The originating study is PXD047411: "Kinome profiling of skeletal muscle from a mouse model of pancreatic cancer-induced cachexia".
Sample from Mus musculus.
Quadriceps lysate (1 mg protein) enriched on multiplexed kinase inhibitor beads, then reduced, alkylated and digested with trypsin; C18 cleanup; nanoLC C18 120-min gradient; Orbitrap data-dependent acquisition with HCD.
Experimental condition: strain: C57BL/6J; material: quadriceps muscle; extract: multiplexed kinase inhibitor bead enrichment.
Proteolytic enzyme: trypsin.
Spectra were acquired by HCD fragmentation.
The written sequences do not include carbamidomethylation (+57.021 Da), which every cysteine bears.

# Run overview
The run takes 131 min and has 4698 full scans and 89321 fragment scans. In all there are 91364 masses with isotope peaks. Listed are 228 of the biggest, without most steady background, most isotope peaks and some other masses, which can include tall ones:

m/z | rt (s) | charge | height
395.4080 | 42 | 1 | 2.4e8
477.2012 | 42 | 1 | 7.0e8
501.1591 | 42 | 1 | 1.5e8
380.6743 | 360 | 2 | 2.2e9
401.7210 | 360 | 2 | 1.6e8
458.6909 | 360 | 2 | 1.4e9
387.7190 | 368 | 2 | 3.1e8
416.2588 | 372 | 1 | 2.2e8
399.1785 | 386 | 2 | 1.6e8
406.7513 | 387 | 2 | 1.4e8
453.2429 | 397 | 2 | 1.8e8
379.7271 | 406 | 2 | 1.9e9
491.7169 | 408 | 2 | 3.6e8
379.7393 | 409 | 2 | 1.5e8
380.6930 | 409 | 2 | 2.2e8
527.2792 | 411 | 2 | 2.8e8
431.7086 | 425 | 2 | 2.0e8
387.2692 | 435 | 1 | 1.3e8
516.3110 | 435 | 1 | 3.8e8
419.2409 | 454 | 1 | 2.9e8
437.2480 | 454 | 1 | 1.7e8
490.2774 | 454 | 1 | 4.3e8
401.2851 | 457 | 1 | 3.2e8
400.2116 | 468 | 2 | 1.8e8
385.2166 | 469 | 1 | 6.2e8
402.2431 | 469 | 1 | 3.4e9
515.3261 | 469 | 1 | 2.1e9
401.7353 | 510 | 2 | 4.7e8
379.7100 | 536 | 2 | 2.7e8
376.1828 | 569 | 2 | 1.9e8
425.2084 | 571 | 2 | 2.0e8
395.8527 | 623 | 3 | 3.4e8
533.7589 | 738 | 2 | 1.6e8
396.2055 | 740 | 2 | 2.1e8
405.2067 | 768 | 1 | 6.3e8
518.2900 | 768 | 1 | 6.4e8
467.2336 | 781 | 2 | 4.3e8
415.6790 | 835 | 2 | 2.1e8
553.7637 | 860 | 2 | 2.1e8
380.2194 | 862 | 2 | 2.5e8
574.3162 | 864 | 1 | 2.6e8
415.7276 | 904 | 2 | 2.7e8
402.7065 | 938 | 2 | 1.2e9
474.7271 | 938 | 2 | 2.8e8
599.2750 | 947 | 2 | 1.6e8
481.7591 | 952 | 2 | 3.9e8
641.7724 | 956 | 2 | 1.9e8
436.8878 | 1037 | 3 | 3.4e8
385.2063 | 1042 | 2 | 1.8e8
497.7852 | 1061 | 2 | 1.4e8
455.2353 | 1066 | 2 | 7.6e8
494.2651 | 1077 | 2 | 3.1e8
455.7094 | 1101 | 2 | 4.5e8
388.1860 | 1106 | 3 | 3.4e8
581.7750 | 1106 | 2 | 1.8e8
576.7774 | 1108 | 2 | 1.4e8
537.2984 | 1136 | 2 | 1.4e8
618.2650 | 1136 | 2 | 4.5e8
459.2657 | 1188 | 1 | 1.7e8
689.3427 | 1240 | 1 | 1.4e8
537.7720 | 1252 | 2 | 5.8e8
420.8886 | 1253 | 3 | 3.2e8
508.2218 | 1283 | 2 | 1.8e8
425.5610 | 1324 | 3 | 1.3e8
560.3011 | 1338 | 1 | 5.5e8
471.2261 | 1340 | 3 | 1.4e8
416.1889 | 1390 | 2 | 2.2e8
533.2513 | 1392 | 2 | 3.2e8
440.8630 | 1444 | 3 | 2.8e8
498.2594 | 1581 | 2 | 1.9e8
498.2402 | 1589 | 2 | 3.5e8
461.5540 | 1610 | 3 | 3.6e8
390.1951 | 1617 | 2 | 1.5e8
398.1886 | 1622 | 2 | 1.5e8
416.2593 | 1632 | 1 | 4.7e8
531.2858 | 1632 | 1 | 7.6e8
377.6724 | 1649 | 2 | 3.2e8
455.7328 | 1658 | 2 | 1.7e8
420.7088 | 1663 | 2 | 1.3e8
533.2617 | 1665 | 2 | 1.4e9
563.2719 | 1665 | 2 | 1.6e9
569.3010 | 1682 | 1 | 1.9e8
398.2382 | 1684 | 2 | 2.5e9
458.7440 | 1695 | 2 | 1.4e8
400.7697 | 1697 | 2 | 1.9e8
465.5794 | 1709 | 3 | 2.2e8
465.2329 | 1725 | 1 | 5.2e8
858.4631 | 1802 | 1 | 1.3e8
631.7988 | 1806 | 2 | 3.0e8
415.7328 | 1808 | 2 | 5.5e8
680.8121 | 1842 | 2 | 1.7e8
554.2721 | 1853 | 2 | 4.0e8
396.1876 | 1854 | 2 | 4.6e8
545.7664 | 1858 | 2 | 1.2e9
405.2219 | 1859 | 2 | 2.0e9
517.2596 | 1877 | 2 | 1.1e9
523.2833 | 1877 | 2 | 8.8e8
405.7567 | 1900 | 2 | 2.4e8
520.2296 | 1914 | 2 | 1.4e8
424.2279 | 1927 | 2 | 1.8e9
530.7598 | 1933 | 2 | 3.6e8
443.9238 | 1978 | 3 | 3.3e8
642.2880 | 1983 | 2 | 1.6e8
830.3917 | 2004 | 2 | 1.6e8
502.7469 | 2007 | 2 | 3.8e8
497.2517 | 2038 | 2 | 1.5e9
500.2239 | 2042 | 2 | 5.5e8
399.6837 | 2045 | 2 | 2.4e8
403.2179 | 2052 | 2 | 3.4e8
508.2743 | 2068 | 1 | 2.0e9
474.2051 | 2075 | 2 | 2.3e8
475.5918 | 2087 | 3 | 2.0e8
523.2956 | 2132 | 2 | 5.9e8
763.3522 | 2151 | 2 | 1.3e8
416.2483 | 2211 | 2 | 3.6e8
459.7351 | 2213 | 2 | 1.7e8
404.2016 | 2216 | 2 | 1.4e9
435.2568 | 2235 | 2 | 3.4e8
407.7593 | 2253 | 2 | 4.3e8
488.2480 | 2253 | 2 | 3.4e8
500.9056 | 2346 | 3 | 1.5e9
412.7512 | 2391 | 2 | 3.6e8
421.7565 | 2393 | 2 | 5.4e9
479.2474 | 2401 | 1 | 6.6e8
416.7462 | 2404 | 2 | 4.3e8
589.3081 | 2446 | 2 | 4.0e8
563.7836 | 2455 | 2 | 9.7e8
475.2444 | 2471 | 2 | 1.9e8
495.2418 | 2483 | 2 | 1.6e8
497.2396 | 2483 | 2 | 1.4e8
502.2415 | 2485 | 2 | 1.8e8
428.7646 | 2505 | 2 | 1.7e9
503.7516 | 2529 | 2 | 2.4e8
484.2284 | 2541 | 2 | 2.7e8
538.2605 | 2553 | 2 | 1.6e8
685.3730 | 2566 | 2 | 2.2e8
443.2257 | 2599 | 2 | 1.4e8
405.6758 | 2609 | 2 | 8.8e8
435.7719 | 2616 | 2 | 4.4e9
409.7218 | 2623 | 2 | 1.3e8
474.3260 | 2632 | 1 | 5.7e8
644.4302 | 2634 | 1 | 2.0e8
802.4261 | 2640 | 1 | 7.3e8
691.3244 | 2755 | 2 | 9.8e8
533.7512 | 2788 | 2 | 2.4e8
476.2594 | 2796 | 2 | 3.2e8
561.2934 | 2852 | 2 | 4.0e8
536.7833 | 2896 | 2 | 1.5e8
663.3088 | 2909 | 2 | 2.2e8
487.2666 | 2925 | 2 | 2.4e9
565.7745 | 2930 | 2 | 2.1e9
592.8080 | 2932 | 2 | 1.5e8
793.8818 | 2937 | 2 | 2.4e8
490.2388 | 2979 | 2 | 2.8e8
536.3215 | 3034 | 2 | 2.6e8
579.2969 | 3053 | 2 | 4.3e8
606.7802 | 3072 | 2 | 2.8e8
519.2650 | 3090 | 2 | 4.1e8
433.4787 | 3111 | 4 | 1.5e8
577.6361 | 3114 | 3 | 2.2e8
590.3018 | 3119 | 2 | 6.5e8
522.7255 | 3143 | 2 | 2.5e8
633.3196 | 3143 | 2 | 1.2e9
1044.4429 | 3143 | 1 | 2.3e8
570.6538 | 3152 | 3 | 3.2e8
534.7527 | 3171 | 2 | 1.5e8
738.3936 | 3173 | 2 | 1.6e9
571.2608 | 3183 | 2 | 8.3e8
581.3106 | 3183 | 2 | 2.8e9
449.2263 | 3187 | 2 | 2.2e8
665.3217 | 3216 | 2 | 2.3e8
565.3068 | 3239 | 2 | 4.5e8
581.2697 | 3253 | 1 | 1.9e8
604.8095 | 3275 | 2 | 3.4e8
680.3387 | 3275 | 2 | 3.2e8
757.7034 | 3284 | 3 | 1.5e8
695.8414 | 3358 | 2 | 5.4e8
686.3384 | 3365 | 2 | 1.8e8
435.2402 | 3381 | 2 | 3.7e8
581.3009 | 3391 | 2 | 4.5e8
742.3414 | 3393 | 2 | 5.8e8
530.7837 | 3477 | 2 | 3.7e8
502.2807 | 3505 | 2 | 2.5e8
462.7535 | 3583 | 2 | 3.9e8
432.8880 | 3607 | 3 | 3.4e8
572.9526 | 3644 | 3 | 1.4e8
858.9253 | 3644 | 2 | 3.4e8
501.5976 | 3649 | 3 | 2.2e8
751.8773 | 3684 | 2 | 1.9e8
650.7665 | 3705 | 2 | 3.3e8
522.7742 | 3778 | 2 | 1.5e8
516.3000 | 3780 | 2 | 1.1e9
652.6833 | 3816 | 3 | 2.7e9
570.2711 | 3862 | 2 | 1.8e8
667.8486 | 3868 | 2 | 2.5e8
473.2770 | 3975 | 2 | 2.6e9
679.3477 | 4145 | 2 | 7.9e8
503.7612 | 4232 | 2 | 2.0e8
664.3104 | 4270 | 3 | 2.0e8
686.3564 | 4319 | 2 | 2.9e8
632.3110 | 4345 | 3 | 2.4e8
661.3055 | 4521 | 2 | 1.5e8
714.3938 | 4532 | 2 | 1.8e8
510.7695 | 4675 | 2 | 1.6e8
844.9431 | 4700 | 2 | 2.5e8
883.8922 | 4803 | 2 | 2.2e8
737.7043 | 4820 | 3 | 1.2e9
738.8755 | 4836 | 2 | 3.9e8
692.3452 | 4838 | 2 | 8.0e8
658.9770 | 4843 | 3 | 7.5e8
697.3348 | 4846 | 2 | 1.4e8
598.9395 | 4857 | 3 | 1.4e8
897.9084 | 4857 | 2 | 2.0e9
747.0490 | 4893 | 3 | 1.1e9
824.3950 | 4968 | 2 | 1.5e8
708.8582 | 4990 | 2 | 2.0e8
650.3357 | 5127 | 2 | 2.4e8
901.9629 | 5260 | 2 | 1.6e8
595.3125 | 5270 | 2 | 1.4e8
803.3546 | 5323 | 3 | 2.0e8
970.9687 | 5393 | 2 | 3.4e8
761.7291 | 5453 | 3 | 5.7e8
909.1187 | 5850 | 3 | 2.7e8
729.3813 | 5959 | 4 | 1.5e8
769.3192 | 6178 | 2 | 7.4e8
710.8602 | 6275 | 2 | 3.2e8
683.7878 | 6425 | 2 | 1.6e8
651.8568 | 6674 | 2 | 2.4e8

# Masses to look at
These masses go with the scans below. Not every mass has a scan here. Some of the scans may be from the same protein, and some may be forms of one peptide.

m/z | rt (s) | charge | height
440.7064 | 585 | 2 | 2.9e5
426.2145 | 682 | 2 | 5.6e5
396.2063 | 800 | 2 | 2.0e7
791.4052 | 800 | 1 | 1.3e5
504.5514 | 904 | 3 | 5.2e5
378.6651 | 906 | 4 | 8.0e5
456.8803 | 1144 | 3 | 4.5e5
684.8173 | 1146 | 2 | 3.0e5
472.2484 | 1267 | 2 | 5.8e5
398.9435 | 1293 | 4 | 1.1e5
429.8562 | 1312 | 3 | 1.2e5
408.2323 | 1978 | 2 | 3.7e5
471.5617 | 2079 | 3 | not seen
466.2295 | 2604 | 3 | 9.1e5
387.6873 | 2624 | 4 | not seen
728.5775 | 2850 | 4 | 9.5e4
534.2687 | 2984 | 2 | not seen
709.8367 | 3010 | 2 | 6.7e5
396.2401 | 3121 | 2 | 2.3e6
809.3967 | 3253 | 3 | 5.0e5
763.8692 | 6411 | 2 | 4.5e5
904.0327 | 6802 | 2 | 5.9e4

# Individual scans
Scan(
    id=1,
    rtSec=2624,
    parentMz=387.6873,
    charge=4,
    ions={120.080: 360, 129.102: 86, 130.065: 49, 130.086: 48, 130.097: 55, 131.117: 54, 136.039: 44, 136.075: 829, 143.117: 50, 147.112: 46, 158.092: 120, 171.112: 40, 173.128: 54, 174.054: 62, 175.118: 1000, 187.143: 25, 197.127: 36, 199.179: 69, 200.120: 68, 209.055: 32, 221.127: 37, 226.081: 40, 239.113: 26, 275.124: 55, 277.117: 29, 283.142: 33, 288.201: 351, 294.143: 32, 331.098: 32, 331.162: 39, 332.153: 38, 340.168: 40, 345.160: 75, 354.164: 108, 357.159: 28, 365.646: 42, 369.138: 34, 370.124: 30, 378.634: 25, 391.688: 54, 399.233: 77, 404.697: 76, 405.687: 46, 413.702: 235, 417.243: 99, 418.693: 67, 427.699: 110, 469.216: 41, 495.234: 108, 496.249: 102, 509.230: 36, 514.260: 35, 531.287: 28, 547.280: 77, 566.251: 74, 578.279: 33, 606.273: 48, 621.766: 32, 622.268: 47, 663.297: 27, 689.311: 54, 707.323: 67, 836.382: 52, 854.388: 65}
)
Peptide candidates: unknown

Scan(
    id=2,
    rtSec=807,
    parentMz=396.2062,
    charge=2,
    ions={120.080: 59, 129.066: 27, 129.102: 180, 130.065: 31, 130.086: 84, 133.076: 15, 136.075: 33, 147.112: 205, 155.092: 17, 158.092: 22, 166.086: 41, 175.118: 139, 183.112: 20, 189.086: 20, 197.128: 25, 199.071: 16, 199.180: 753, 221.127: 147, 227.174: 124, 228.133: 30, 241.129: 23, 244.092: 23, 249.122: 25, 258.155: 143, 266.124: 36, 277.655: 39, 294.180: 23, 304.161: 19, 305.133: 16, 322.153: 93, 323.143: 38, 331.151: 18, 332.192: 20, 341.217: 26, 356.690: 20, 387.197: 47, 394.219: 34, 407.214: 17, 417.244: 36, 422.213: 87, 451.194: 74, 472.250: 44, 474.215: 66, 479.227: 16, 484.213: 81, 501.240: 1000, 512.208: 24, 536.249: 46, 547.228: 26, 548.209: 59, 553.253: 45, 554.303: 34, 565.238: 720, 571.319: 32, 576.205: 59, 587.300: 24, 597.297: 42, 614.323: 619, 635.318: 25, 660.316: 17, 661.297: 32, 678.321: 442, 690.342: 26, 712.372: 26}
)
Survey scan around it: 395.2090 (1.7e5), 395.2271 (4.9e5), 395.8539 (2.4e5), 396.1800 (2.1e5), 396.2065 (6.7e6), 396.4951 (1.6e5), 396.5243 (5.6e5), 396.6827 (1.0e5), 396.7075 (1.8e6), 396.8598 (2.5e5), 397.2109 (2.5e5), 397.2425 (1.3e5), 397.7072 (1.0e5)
Peptide candidates:
  INLCGSK, probability 0.90
Source protein: Fibrillin-1 (Fbn1, Q61554)
Assigned peaks: y1-H2O 129.102, y1-NH3 130.086, y1 147.112, b2 228.133, y6-NH3²⁺ 331.151, b3 341.217, prec-H2O²⁺ 387.197, y4 451.194, y6-H2O 660.316, y6-NH3 661.297, y6 678.321

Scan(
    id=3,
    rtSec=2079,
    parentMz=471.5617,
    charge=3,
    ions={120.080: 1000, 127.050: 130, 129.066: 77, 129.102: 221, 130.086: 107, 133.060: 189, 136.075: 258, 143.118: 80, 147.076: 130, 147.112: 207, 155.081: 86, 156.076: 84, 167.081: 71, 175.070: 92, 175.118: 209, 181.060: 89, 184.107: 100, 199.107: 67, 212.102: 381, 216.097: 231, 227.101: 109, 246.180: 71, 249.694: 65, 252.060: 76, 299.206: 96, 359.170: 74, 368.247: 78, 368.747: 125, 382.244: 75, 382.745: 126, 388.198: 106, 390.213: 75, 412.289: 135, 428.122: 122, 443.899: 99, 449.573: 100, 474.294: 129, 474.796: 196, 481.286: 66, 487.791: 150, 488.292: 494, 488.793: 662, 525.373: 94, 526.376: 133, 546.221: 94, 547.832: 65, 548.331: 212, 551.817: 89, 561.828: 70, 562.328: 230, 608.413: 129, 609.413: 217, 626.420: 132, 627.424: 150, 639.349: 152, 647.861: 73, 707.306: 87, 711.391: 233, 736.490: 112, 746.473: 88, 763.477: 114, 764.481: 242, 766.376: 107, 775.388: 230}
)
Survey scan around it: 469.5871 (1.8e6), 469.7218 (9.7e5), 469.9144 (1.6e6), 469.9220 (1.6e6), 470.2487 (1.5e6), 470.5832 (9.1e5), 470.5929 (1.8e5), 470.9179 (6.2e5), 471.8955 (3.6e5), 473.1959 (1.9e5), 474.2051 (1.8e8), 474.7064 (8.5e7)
Peptide candidates:
  SQTPSHPGWLM(ox)R, probability 0.85
Source protein: Insulin receptor (Insr, P15208)
Assigned peaks: y1 175.118, b2 216.097, b7-H2O²⁺ 359.170, y6²⁺ 388.198, y6-CH4SO 711.391, y6 775.388

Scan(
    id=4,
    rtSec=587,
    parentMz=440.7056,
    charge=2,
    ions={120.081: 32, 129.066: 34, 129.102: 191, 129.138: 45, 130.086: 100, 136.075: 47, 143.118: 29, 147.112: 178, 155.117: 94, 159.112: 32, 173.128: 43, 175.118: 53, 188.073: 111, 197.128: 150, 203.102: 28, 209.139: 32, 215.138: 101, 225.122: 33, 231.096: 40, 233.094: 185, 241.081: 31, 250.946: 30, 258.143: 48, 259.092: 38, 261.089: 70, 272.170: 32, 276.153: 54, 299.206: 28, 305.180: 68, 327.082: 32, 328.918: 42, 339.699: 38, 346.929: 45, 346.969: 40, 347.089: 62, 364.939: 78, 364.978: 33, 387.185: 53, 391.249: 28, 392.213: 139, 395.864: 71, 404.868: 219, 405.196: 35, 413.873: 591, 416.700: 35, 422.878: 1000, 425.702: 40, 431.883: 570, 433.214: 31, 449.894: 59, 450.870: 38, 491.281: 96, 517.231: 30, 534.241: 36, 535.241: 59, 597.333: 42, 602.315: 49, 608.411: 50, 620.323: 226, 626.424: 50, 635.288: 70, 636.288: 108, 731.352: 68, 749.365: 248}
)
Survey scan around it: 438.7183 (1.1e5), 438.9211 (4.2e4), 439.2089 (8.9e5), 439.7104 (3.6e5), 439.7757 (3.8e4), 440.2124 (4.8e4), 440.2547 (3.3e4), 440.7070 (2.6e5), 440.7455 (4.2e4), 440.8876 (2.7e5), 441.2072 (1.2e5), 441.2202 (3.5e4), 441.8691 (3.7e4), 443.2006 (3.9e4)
Peptide candidates:
  MEEVSGTK, probability 0.99
Source protein: Insulin receptor (Insr, P15208)
Assigned peaks: y1-H2O 129.102, y1-NH3 130.086, y1 147.112, a2 233.094, b2 261.089, y3 305.180, y4 392.213, y5 491.281, y6-H2O 602.315, y6 620.323, y7-H2O 731.352, y7 749.365

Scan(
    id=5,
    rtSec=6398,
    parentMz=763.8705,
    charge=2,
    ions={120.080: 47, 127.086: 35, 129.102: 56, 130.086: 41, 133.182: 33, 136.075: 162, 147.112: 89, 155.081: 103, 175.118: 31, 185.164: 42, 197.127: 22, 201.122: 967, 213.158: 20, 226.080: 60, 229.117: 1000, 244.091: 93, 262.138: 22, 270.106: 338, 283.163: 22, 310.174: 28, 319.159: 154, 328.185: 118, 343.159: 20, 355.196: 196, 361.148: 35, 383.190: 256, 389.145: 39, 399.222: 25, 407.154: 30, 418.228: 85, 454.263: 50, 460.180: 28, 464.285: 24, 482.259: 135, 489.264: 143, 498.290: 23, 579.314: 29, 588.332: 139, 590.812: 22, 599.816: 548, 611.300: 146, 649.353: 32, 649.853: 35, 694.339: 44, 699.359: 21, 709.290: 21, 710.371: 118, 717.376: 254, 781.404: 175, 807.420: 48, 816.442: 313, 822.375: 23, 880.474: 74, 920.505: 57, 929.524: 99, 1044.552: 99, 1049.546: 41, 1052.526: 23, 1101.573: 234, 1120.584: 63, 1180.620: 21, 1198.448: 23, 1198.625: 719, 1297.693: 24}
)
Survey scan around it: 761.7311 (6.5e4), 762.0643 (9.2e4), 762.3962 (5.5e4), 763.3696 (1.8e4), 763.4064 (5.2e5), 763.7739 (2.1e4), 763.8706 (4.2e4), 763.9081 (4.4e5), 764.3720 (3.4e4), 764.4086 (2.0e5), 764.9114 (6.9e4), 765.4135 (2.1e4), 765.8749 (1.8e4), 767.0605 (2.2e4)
Peptide candidates:
  ENYAELLDDGFLK, probability 0.90
Source protein: Collagen alpha-1(VI) chain (Col6a1, Q04857)
Assigned peaks: F immonium 120.080, y1-H2O 129.102, y1-NH3 130.086, Y immonium 136.075, y1 147.112, b2-H2O 226.080, b2 244.091, b3-H2O 389.145, b3 407.154, b4-H2O 460.180, y4 464.285, y5 579.314, y6 694.339, y7 807.420, y8 920.505, y9 1049.546, y10 1120.584
Likely interfering peptide: DIVPGDIVEVAVGDK/2 at m/z 763.40, with b2 229.117, y2 262.138, y3 319.159, b3 328.185, y4 418.228, b5 482.259, y5 489.264, y6 588.332, b7 710.371, y7 717.376, y8 816.442, y9 929.524, y10 1044.552, y11 1101.573, y12 1198.625, y13 1297.693

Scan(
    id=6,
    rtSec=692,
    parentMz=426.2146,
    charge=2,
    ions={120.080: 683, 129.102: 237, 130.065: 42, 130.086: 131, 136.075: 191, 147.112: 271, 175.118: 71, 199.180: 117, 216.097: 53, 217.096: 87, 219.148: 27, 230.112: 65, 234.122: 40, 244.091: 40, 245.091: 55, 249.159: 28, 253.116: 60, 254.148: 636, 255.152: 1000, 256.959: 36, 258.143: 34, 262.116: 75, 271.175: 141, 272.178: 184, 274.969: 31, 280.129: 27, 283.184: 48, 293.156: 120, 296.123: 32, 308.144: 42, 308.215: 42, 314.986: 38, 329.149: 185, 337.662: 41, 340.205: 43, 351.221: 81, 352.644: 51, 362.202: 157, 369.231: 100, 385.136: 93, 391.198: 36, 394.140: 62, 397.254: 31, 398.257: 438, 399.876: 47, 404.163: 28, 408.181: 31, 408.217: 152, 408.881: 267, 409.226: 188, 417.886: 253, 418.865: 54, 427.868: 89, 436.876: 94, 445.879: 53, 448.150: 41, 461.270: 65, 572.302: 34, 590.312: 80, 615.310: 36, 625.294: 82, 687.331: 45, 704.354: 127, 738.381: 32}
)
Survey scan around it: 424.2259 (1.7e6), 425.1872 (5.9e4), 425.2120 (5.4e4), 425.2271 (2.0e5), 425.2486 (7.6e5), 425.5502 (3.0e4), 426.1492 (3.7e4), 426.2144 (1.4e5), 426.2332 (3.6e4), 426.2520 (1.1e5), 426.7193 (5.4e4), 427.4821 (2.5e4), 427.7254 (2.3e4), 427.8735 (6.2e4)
Peptide candidates:
  FNEVSQK, probability 0.99
Source protein: Fibrillin-1 (Fbn1, Q61554)
Assigned peaks: F immonium 120.080, y1-H2O 129.102, y1-NH3 130.086, y1 147.112, a2 234.122, b2-NH3 245.091, y2-NH3 258.143, b2 262.116, y3 362.202, y4 461.270, y5-H2O 572.302, y5 590.312, y6-NH3 687.331, y6 704.354

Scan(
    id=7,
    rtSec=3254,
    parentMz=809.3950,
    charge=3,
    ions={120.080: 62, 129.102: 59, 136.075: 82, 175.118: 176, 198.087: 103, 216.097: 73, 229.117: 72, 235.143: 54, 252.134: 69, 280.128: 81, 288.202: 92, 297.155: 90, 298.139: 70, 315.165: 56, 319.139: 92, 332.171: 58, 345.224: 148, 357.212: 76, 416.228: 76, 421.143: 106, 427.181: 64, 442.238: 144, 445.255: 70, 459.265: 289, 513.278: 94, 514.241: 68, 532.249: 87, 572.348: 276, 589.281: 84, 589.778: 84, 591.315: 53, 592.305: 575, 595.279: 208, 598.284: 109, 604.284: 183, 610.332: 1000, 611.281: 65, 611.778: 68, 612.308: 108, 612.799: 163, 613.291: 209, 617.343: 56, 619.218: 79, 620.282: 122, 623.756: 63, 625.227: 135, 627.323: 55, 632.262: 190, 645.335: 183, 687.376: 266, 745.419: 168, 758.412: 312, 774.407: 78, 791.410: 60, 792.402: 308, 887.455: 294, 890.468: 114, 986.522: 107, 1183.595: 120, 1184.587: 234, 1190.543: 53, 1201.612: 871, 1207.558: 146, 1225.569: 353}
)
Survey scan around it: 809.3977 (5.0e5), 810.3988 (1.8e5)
Peptide candidates: none found

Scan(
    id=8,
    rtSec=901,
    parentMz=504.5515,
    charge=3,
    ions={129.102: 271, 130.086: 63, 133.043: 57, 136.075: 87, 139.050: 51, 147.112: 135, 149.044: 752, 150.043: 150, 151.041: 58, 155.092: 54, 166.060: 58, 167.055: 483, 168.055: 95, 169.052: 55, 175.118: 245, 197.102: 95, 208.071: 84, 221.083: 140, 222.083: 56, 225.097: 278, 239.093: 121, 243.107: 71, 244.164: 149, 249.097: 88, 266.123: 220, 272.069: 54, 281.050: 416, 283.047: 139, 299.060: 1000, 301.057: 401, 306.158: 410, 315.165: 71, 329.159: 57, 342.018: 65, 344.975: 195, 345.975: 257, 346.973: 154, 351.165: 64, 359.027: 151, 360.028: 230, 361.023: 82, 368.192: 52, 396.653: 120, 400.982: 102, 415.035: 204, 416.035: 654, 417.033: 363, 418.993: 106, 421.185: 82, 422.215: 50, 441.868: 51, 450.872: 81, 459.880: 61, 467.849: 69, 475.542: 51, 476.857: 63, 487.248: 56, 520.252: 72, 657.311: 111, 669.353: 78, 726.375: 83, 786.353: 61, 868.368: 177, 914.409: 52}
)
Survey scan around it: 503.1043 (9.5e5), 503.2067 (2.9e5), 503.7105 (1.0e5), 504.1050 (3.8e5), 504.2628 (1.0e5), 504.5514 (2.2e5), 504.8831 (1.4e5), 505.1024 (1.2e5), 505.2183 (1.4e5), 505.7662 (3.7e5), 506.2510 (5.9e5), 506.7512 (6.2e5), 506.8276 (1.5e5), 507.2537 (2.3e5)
Peptide candidates:
  SHNQMQEHVDMR, probability 0.90
Source protein: Collagen alpha-1(VI) chain (Col6a1, Q04857)
Assigned peaks: y1 175.118, a2 197.102, b2 225.097, y2 306.158, y5²⁺ 329.159, y3 421.185, y11³⁺ 475.542, y4 520.252, y5 657.311, y6 786.353, y7 914.409

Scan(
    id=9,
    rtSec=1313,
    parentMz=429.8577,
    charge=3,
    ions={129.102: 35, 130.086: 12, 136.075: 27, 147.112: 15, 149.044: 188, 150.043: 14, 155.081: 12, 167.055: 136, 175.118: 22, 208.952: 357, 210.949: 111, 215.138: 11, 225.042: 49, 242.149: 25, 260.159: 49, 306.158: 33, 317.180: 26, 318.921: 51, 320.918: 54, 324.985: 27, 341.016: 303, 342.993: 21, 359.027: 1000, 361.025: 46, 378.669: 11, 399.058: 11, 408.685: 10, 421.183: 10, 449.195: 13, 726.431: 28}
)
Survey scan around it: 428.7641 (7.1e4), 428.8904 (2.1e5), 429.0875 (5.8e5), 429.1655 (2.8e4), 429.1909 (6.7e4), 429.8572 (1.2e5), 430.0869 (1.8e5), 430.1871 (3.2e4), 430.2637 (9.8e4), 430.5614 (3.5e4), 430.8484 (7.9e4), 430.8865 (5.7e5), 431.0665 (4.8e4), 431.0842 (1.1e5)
Peptide candidates: unknown

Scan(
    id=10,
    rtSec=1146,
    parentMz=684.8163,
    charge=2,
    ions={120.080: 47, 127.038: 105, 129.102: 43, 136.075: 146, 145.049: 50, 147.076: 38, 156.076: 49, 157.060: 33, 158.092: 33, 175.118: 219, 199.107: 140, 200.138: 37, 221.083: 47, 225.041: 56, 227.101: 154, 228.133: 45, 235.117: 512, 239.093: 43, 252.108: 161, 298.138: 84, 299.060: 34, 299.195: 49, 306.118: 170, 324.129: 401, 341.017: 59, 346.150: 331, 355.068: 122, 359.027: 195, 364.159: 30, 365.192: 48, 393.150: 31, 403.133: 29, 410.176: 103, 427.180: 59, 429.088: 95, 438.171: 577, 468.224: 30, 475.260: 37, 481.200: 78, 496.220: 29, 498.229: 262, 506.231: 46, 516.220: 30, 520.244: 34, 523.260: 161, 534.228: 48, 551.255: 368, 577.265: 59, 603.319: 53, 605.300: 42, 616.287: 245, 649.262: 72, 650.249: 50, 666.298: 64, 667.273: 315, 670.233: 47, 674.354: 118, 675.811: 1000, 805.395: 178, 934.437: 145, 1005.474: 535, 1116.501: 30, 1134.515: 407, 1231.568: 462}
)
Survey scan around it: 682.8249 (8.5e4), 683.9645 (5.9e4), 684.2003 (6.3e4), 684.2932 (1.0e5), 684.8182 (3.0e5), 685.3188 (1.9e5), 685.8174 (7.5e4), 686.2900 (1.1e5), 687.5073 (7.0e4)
Peptide candidates:
  HPEAEMAQNSVR, probability 0.99
Source protein: Junction plakoglobin (Jup, Q02257)
Assigned peaks: y1-NH3 158.092, y1 175.118, internal PE-CO 199.107, internal PE 227.101, b2 235.117, internal PEA 298.138, b3-H2O 346.150, b3 364.159, internal PEAE 427.180, y4 475.260, y5 603.319, y11²⁺ 616.287, y6 674.354, prec-H2O²⁺ 675.811, y7 805.395, y8 934.437, y9 1005.474, y10-H2O 1116.501, y10 1134.515, y11 1231.568

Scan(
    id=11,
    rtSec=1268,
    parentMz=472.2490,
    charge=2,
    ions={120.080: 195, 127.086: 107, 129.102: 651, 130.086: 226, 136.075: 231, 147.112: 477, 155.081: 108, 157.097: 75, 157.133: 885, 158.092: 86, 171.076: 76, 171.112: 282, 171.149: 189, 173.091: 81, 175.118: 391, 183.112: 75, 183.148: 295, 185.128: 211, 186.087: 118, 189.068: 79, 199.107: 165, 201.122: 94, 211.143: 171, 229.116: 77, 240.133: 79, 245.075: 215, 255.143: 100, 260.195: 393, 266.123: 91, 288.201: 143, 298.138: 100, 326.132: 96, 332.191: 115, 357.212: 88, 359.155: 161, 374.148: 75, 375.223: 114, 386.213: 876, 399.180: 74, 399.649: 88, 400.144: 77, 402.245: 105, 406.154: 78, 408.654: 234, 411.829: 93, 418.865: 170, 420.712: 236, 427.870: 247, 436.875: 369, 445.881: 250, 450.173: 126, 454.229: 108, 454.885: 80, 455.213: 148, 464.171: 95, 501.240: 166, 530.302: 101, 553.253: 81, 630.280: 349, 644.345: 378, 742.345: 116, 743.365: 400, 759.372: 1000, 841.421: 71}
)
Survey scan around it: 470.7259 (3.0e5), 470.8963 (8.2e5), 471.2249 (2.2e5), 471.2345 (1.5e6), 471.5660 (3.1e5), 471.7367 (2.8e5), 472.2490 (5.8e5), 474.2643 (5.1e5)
Peptide candidates:
  ALDNQNLR, probability 0.99
Source protein: Insulin receptor (Insr, P15208)
Assigned peaks: a2 157.133, y1-NH3 158.092, y1 175.118, b2 185.128, y2 288.201, y3 402.245, y4 530.302, y5 644.345, y6-NH3 742.345, y6 759.372

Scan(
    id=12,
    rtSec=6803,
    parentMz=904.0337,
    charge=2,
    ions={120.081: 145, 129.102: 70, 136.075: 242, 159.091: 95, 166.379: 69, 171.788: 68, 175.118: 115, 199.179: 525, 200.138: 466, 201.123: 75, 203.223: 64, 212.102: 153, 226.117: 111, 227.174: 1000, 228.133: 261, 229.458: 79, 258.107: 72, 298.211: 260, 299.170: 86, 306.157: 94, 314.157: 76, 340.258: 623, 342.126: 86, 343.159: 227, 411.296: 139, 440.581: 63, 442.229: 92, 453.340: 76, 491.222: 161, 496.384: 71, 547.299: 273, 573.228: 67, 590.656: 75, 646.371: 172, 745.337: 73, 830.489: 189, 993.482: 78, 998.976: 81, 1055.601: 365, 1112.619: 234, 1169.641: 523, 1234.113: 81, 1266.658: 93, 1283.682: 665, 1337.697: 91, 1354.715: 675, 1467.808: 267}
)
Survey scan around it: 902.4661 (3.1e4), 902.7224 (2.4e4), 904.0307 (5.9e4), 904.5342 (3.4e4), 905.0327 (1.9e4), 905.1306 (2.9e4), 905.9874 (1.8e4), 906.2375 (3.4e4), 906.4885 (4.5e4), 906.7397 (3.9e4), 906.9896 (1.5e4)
Peptide candidates: unassigned

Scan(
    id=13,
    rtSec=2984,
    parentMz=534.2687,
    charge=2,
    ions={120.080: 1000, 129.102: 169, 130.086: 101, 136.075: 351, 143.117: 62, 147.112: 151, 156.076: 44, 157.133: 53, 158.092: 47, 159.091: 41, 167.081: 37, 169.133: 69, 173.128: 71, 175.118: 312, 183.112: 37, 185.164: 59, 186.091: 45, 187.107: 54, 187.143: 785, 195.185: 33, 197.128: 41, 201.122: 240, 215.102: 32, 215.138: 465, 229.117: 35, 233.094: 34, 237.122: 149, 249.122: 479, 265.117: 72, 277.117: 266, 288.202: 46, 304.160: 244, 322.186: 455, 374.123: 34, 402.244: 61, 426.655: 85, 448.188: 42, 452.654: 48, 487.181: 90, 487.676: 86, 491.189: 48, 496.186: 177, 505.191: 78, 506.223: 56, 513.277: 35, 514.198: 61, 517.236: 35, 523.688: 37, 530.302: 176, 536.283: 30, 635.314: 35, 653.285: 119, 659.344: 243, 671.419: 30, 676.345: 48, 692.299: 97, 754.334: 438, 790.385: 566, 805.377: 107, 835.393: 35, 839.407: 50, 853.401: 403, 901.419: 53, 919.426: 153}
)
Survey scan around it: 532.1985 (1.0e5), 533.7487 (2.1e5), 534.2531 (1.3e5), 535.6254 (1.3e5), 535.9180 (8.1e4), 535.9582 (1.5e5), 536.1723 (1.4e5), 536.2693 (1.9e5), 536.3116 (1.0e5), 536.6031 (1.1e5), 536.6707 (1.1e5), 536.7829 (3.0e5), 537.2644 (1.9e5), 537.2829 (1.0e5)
Peptide candidates:
  TLVTFSDER, probability 0.99
Source protein: Insulin receptor (Insr, P15208)
Assigned peaks: F immonium 120.080, y1-NH3 158.092, internal VT-CO 173.128, y1 175.118, internal VT-H2O 183.112, a2 187.143, b2-H2O 197.128, internal VT 201.122, b2 215.138, internal TF 249.122, y2 304.160, y4 506.223, y5 653.285, y6 754.334, y7-H2O 835.393, y7 853.401
Likely interfering peptide: FEMEQNLR/2 at m/z 533.75, with b2 277.117, y2 288.202, y3 402.244, y4 530.302, y5 659.344, y6 790.385, y7 919.426

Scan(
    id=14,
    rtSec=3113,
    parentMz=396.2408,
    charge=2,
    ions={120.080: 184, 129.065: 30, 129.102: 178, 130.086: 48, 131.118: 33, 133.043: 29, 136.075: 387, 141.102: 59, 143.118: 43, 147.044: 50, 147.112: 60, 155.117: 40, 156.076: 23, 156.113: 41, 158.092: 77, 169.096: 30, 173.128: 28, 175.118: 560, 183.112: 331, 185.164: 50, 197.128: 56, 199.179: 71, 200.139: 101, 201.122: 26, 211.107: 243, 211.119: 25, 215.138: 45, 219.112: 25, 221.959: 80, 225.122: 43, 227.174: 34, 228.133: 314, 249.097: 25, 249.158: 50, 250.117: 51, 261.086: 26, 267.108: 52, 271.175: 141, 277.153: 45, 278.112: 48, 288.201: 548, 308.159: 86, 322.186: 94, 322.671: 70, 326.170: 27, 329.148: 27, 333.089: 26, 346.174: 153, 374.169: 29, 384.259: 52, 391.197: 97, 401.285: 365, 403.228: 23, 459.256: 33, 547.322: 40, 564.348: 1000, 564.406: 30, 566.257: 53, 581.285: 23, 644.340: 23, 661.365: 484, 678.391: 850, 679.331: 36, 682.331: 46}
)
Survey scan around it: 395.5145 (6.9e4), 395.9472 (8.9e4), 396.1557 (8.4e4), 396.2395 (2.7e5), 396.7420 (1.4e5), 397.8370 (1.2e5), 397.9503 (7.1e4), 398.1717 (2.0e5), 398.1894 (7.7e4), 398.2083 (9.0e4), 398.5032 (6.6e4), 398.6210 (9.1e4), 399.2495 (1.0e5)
Peptide candidates:
  GGLYLIR, probability 0.90
Source protein: Usherin (Ush2A, Q2QI47)
Assigned peaks: Y immonium 136.075, y1-NH3 158.092, y1 175.118, internal LI-CO 199.179, a3 200.139, internal LI 227.174, b3 228.133, internal LY-CO 249.158, y2-NH3 271.175, internal LY 277.153, y2 288.201, y3-NH3 384.259, b4 391.197, y3 401.285, y4-NH3 547.322, y4 564.348

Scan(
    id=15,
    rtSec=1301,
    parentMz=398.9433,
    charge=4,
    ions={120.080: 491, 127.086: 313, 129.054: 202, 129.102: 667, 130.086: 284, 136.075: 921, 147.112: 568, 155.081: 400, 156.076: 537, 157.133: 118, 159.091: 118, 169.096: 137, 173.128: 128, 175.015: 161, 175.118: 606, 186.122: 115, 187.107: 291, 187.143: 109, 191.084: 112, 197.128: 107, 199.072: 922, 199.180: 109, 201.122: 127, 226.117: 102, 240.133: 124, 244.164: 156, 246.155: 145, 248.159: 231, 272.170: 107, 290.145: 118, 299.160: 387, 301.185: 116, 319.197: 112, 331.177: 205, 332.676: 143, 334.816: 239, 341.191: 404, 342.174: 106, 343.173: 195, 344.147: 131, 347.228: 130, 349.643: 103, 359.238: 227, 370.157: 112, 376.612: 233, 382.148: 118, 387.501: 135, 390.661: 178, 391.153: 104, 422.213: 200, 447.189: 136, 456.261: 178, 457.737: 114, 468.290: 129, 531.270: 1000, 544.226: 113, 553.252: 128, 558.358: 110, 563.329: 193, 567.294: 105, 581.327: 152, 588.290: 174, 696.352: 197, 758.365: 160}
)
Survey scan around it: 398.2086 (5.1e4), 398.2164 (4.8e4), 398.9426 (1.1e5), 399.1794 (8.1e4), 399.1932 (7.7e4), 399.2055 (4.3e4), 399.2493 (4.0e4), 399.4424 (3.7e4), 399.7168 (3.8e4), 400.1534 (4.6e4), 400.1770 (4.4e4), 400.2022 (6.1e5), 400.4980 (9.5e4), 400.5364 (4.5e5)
Peptide candidates:
  HEERPDEHGFIAR, probability 0.90
Source protein: Heat shock protein beta-6 (Hspb6, Q5EBG6)
Assigned peaks: F immonium 120.080, y1 175.118, y2 246.155, b8³⁺ 344.147, y3 359.238, b7²⁺ 447.189, b9²⁺ 544.226, y5 563.329

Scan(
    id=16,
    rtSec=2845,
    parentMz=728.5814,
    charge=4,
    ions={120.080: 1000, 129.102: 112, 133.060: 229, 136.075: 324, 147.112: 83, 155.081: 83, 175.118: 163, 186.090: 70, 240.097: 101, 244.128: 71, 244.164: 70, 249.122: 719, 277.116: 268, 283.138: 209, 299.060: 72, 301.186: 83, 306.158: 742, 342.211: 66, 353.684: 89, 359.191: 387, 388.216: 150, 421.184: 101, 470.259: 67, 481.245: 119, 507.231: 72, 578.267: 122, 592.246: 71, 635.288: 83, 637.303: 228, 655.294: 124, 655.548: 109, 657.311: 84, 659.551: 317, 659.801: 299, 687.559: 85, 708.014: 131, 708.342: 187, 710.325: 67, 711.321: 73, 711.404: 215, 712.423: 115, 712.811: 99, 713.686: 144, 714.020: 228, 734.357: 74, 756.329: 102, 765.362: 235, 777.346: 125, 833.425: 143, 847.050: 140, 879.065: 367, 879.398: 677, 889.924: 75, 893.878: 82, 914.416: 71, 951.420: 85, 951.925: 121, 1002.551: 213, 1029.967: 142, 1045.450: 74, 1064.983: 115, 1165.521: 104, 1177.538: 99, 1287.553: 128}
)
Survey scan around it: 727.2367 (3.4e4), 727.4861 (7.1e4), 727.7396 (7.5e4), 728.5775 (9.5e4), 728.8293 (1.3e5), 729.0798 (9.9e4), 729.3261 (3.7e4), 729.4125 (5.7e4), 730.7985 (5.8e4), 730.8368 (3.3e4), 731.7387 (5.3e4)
Against scan 8, the neutral mass is about 1399.66 Da heavier. Recurring here: scan 8's y1, y2, y3, y5 and y7.
Peptide candidates:
  FEPGQSHAGVVQYSHNQMQEHVDMR, probability 0.99
Source protein: Collagen alpha-1(VI) chain (Col6a1, Q04857)
Assigned peaks: F immonium 120.080, Y immonium 136.075, internal PG 155.081, y1 175.118, a2 249.122, b2 277.116, internal PGQ 283.138, y2 306.158, y3 421.184, internal PGQSH 507.231, internal PGQSHA 578.267, y22⁴⁺ 635.288, y5 657.311, y23⁴⁺ 659.551, y23⁴⁺ M+1 659.801, y18³⁺ 710.325, y11²⁺ 712.811, y12²⁺ 756.329, y23³⁺ 879.065, y23³⁺ M+1 879.398, y7 914.416, y15²⁺ 951.420, y15²⁺ M+1 951.925, y8 1045.450, y18²⁺ 1064.983, y10 1287.553

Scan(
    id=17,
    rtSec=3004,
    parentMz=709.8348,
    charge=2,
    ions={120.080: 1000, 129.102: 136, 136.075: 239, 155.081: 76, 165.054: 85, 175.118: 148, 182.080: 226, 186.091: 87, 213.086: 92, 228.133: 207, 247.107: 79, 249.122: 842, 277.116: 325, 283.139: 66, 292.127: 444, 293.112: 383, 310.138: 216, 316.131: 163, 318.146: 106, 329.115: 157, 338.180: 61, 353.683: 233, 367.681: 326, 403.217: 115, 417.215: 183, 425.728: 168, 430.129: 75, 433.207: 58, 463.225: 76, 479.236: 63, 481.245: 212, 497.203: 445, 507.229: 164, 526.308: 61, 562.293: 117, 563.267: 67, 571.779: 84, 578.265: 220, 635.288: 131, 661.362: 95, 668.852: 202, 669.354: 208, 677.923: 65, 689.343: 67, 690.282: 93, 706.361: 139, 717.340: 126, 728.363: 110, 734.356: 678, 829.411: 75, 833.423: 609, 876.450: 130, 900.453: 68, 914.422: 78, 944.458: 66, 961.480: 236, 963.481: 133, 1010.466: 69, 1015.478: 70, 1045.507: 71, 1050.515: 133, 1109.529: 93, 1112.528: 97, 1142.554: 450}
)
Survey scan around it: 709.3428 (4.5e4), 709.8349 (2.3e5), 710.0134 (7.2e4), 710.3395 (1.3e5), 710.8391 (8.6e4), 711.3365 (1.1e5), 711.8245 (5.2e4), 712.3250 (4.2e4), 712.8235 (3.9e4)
Peptide candidates:
  FEPGQSHAGVVQY, probability 0.80
Source protein: Collagen alpha-1(VI) chain (Col6a1, Q04857), if the peptide is right
Assigned peaks: F immonium 120.080, Y immonium 136.075, y1 182.080, internal AGV 228.133, a2 249.122, b2 277.116, internal PGQ 283.139, y2-H2O 292.127, y2-NH3 293.112, y2 310.138, internal PGQSH 507.229, y11-NH3²⁺ 563.267, y11²⁺ 571.779, internal PGQSHA 578.265, b10 1010.466, y10 1045.507, b11 1109.529, y11 1142.554

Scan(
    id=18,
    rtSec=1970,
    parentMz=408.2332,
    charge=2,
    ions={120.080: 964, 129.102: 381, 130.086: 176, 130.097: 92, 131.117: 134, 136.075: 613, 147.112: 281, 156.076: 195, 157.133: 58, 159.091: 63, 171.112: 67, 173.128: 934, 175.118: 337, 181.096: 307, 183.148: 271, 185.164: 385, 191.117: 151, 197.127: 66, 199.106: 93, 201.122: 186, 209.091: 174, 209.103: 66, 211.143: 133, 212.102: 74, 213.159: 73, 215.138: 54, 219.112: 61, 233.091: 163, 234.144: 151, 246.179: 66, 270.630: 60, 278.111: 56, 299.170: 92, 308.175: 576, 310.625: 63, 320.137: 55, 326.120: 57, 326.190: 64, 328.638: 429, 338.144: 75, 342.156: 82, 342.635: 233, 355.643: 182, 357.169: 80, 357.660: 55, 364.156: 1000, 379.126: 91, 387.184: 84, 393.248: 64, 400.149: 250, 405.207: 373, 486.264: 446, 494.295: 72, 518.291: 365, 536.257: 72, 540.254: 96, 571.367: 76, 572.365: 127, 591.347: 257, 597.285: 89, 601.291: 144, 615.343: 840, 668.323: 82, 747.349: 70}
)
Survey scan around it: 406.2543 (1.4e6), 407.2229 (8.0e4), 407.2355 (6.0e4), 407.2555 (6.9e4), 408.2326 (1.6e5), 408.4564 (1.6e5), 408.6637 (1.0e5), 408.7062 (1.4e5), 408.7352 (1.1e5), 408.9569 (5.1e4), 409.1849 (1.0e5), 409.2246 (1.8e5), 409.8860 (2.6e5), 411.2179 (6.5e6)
Peptide candidates:
  ISPTELR, probability 0.30
Source protein: Usherin (Ush2A, Q2QI47), if the peptide is right
Assigned peaks: a2 173.128, y1 175.118, b2 201.122, y5-H2O²⁺ 299.170, y5²⁺ 308.175, y4 518.291, y5 615.343

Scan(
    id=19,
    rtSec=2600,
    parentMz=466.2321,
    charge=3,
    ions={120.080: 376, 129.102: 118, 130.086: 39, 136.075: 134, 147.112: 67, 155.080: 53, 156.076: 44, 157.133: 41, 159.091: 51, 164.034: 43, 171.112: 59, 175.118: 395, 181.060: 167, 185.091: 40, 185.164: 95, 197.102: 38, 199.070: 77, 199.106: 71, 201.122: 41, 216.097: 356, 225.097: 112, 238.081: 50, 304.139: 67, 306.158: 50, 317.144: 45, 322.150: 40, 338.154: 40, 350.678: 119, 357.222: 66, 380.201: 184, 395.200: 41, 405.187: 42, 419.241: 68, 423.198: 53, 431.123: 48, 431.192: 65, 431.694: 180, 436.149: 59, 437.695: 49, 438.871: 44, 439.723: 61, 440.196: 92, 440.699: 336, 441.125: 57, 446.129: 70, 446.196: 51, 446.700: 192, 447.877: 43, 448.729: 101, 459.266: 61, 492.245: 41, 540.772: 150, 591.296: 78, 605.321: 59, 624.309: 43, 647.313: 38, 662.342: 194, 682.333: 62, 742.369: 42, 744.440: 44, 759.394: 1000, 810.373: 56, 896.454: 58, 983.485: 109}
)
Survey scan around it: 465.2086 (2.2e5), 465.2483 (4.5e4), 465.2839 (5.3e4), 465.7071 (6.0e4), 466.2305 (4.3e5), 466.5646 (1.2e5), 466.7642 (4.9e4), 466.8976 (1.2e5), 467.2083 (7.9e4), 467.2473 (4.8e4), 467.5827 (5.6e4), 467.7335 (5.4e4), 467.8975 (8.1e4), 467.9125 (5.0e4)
Compared with scan 3, this peptide measures about 15.99 Da lighter. Recurring here: that scan's b2 and y1. Shifted by that mass, divided by the ion's charge: that scan's y6 to 759.394, y6²⁺ to 380.201.
Peptide candidates:
  SQTPSHPGWLMR, probability 0.99
Source protein: Insulin receptor (Insr, P15208)
Assigned peaks: internal PG 155.080, W immonium 159.091, internal TP-CO 171.112, y1 175.118, internal PS 185.091, internal SH-CO 197.102, b2-NH3 199.070, internal TP 199.106, b2 216.097, internal SH 225.097, internal PSH-H2O 304.139, y2 306.158, b3 317.144, internal PSH 322.150, y6²⁺ 380.201, y3 419.241, internal TPSH 423.198, y7²⁺ 448.729, y8²⁺ 492.245, y9²⁺ 540.772, y10²⁺ 591.296, y4 605.321, y5 662.342, y6-NH3 742.369, y6 759.394, y7 896.454, y8 983.485

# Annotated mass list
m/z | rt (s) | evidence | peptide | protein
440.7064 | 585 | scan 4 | MEEVSGTK | Insr
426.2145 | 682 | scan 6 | FNEVSQK | Fbn1
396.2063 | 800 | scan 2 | INLCGSK | Fbn1
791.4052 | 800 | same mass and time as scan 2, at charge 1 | INLCGSK | Fbn1
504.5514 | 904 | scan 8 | SHNQMQEHVDMR | Col6a1
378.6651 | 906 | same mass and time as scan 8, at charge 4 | SHNQMQEHVDMR | Col6a1
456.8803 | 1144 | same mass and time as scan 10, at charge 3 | HPEAEMAQNSVR | Jup
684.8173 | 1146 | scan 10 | HPEAEMAQNSVR | Jup
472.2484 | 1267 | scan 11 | ALDNQNLR | Insr
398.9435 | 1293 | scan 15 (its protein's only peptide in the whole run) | HEERPDEHGFIAR | Hspb6 (rests on one peptide)
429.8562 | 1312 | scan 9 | unknown | -
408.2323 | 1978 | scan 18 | ISPTELR (only a guess) | Ush2A, if the peptide is right
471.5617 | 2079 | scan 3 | SQTPSHPGWLM(ox)R | Insr
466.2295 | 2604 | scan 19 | SQTPSHPGWLMR | Insr
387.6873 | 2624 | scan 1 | unknown | -
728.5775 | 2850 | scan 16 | FEPGQSHAGVVQYSHNQMQEHVDMR | Col6a1
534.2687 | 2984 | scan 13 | TLVTFSDER | Insr
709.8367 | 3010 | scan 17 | FEPGQSHAGVVQY (uncertain) | Col6a1, if the peptide is right
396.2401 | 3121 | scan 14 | GGLYLIR | Ush2A
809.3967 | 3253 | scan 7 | unknown | -
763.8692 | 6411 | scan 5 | ENYAELLDDGFLK | Col6a1
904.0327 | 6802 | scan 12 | unknown | -

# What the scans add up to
- Scans 2 and 6: 2 peptides of Fibrillin-1 (Fbn1, Q61554). These scans cover residues 279-285 and 2534-2540 of its 2873 residues.
- Scans 3, 4, 11, 13 and 19: 4 peptides of Insulin receptor (Insr, P15208). These scans cover residues 429-436, 469-476, 572-583 and 597-605 of its 1372 residues.
- Scans 5, 8 and 16: 3 peptides of Collagen alpha-1(VI) chain (Col6a1, Q04857). These scans cover residues 652-676 and 788-800 of its 1025 residues. Scan 17 may belong here too.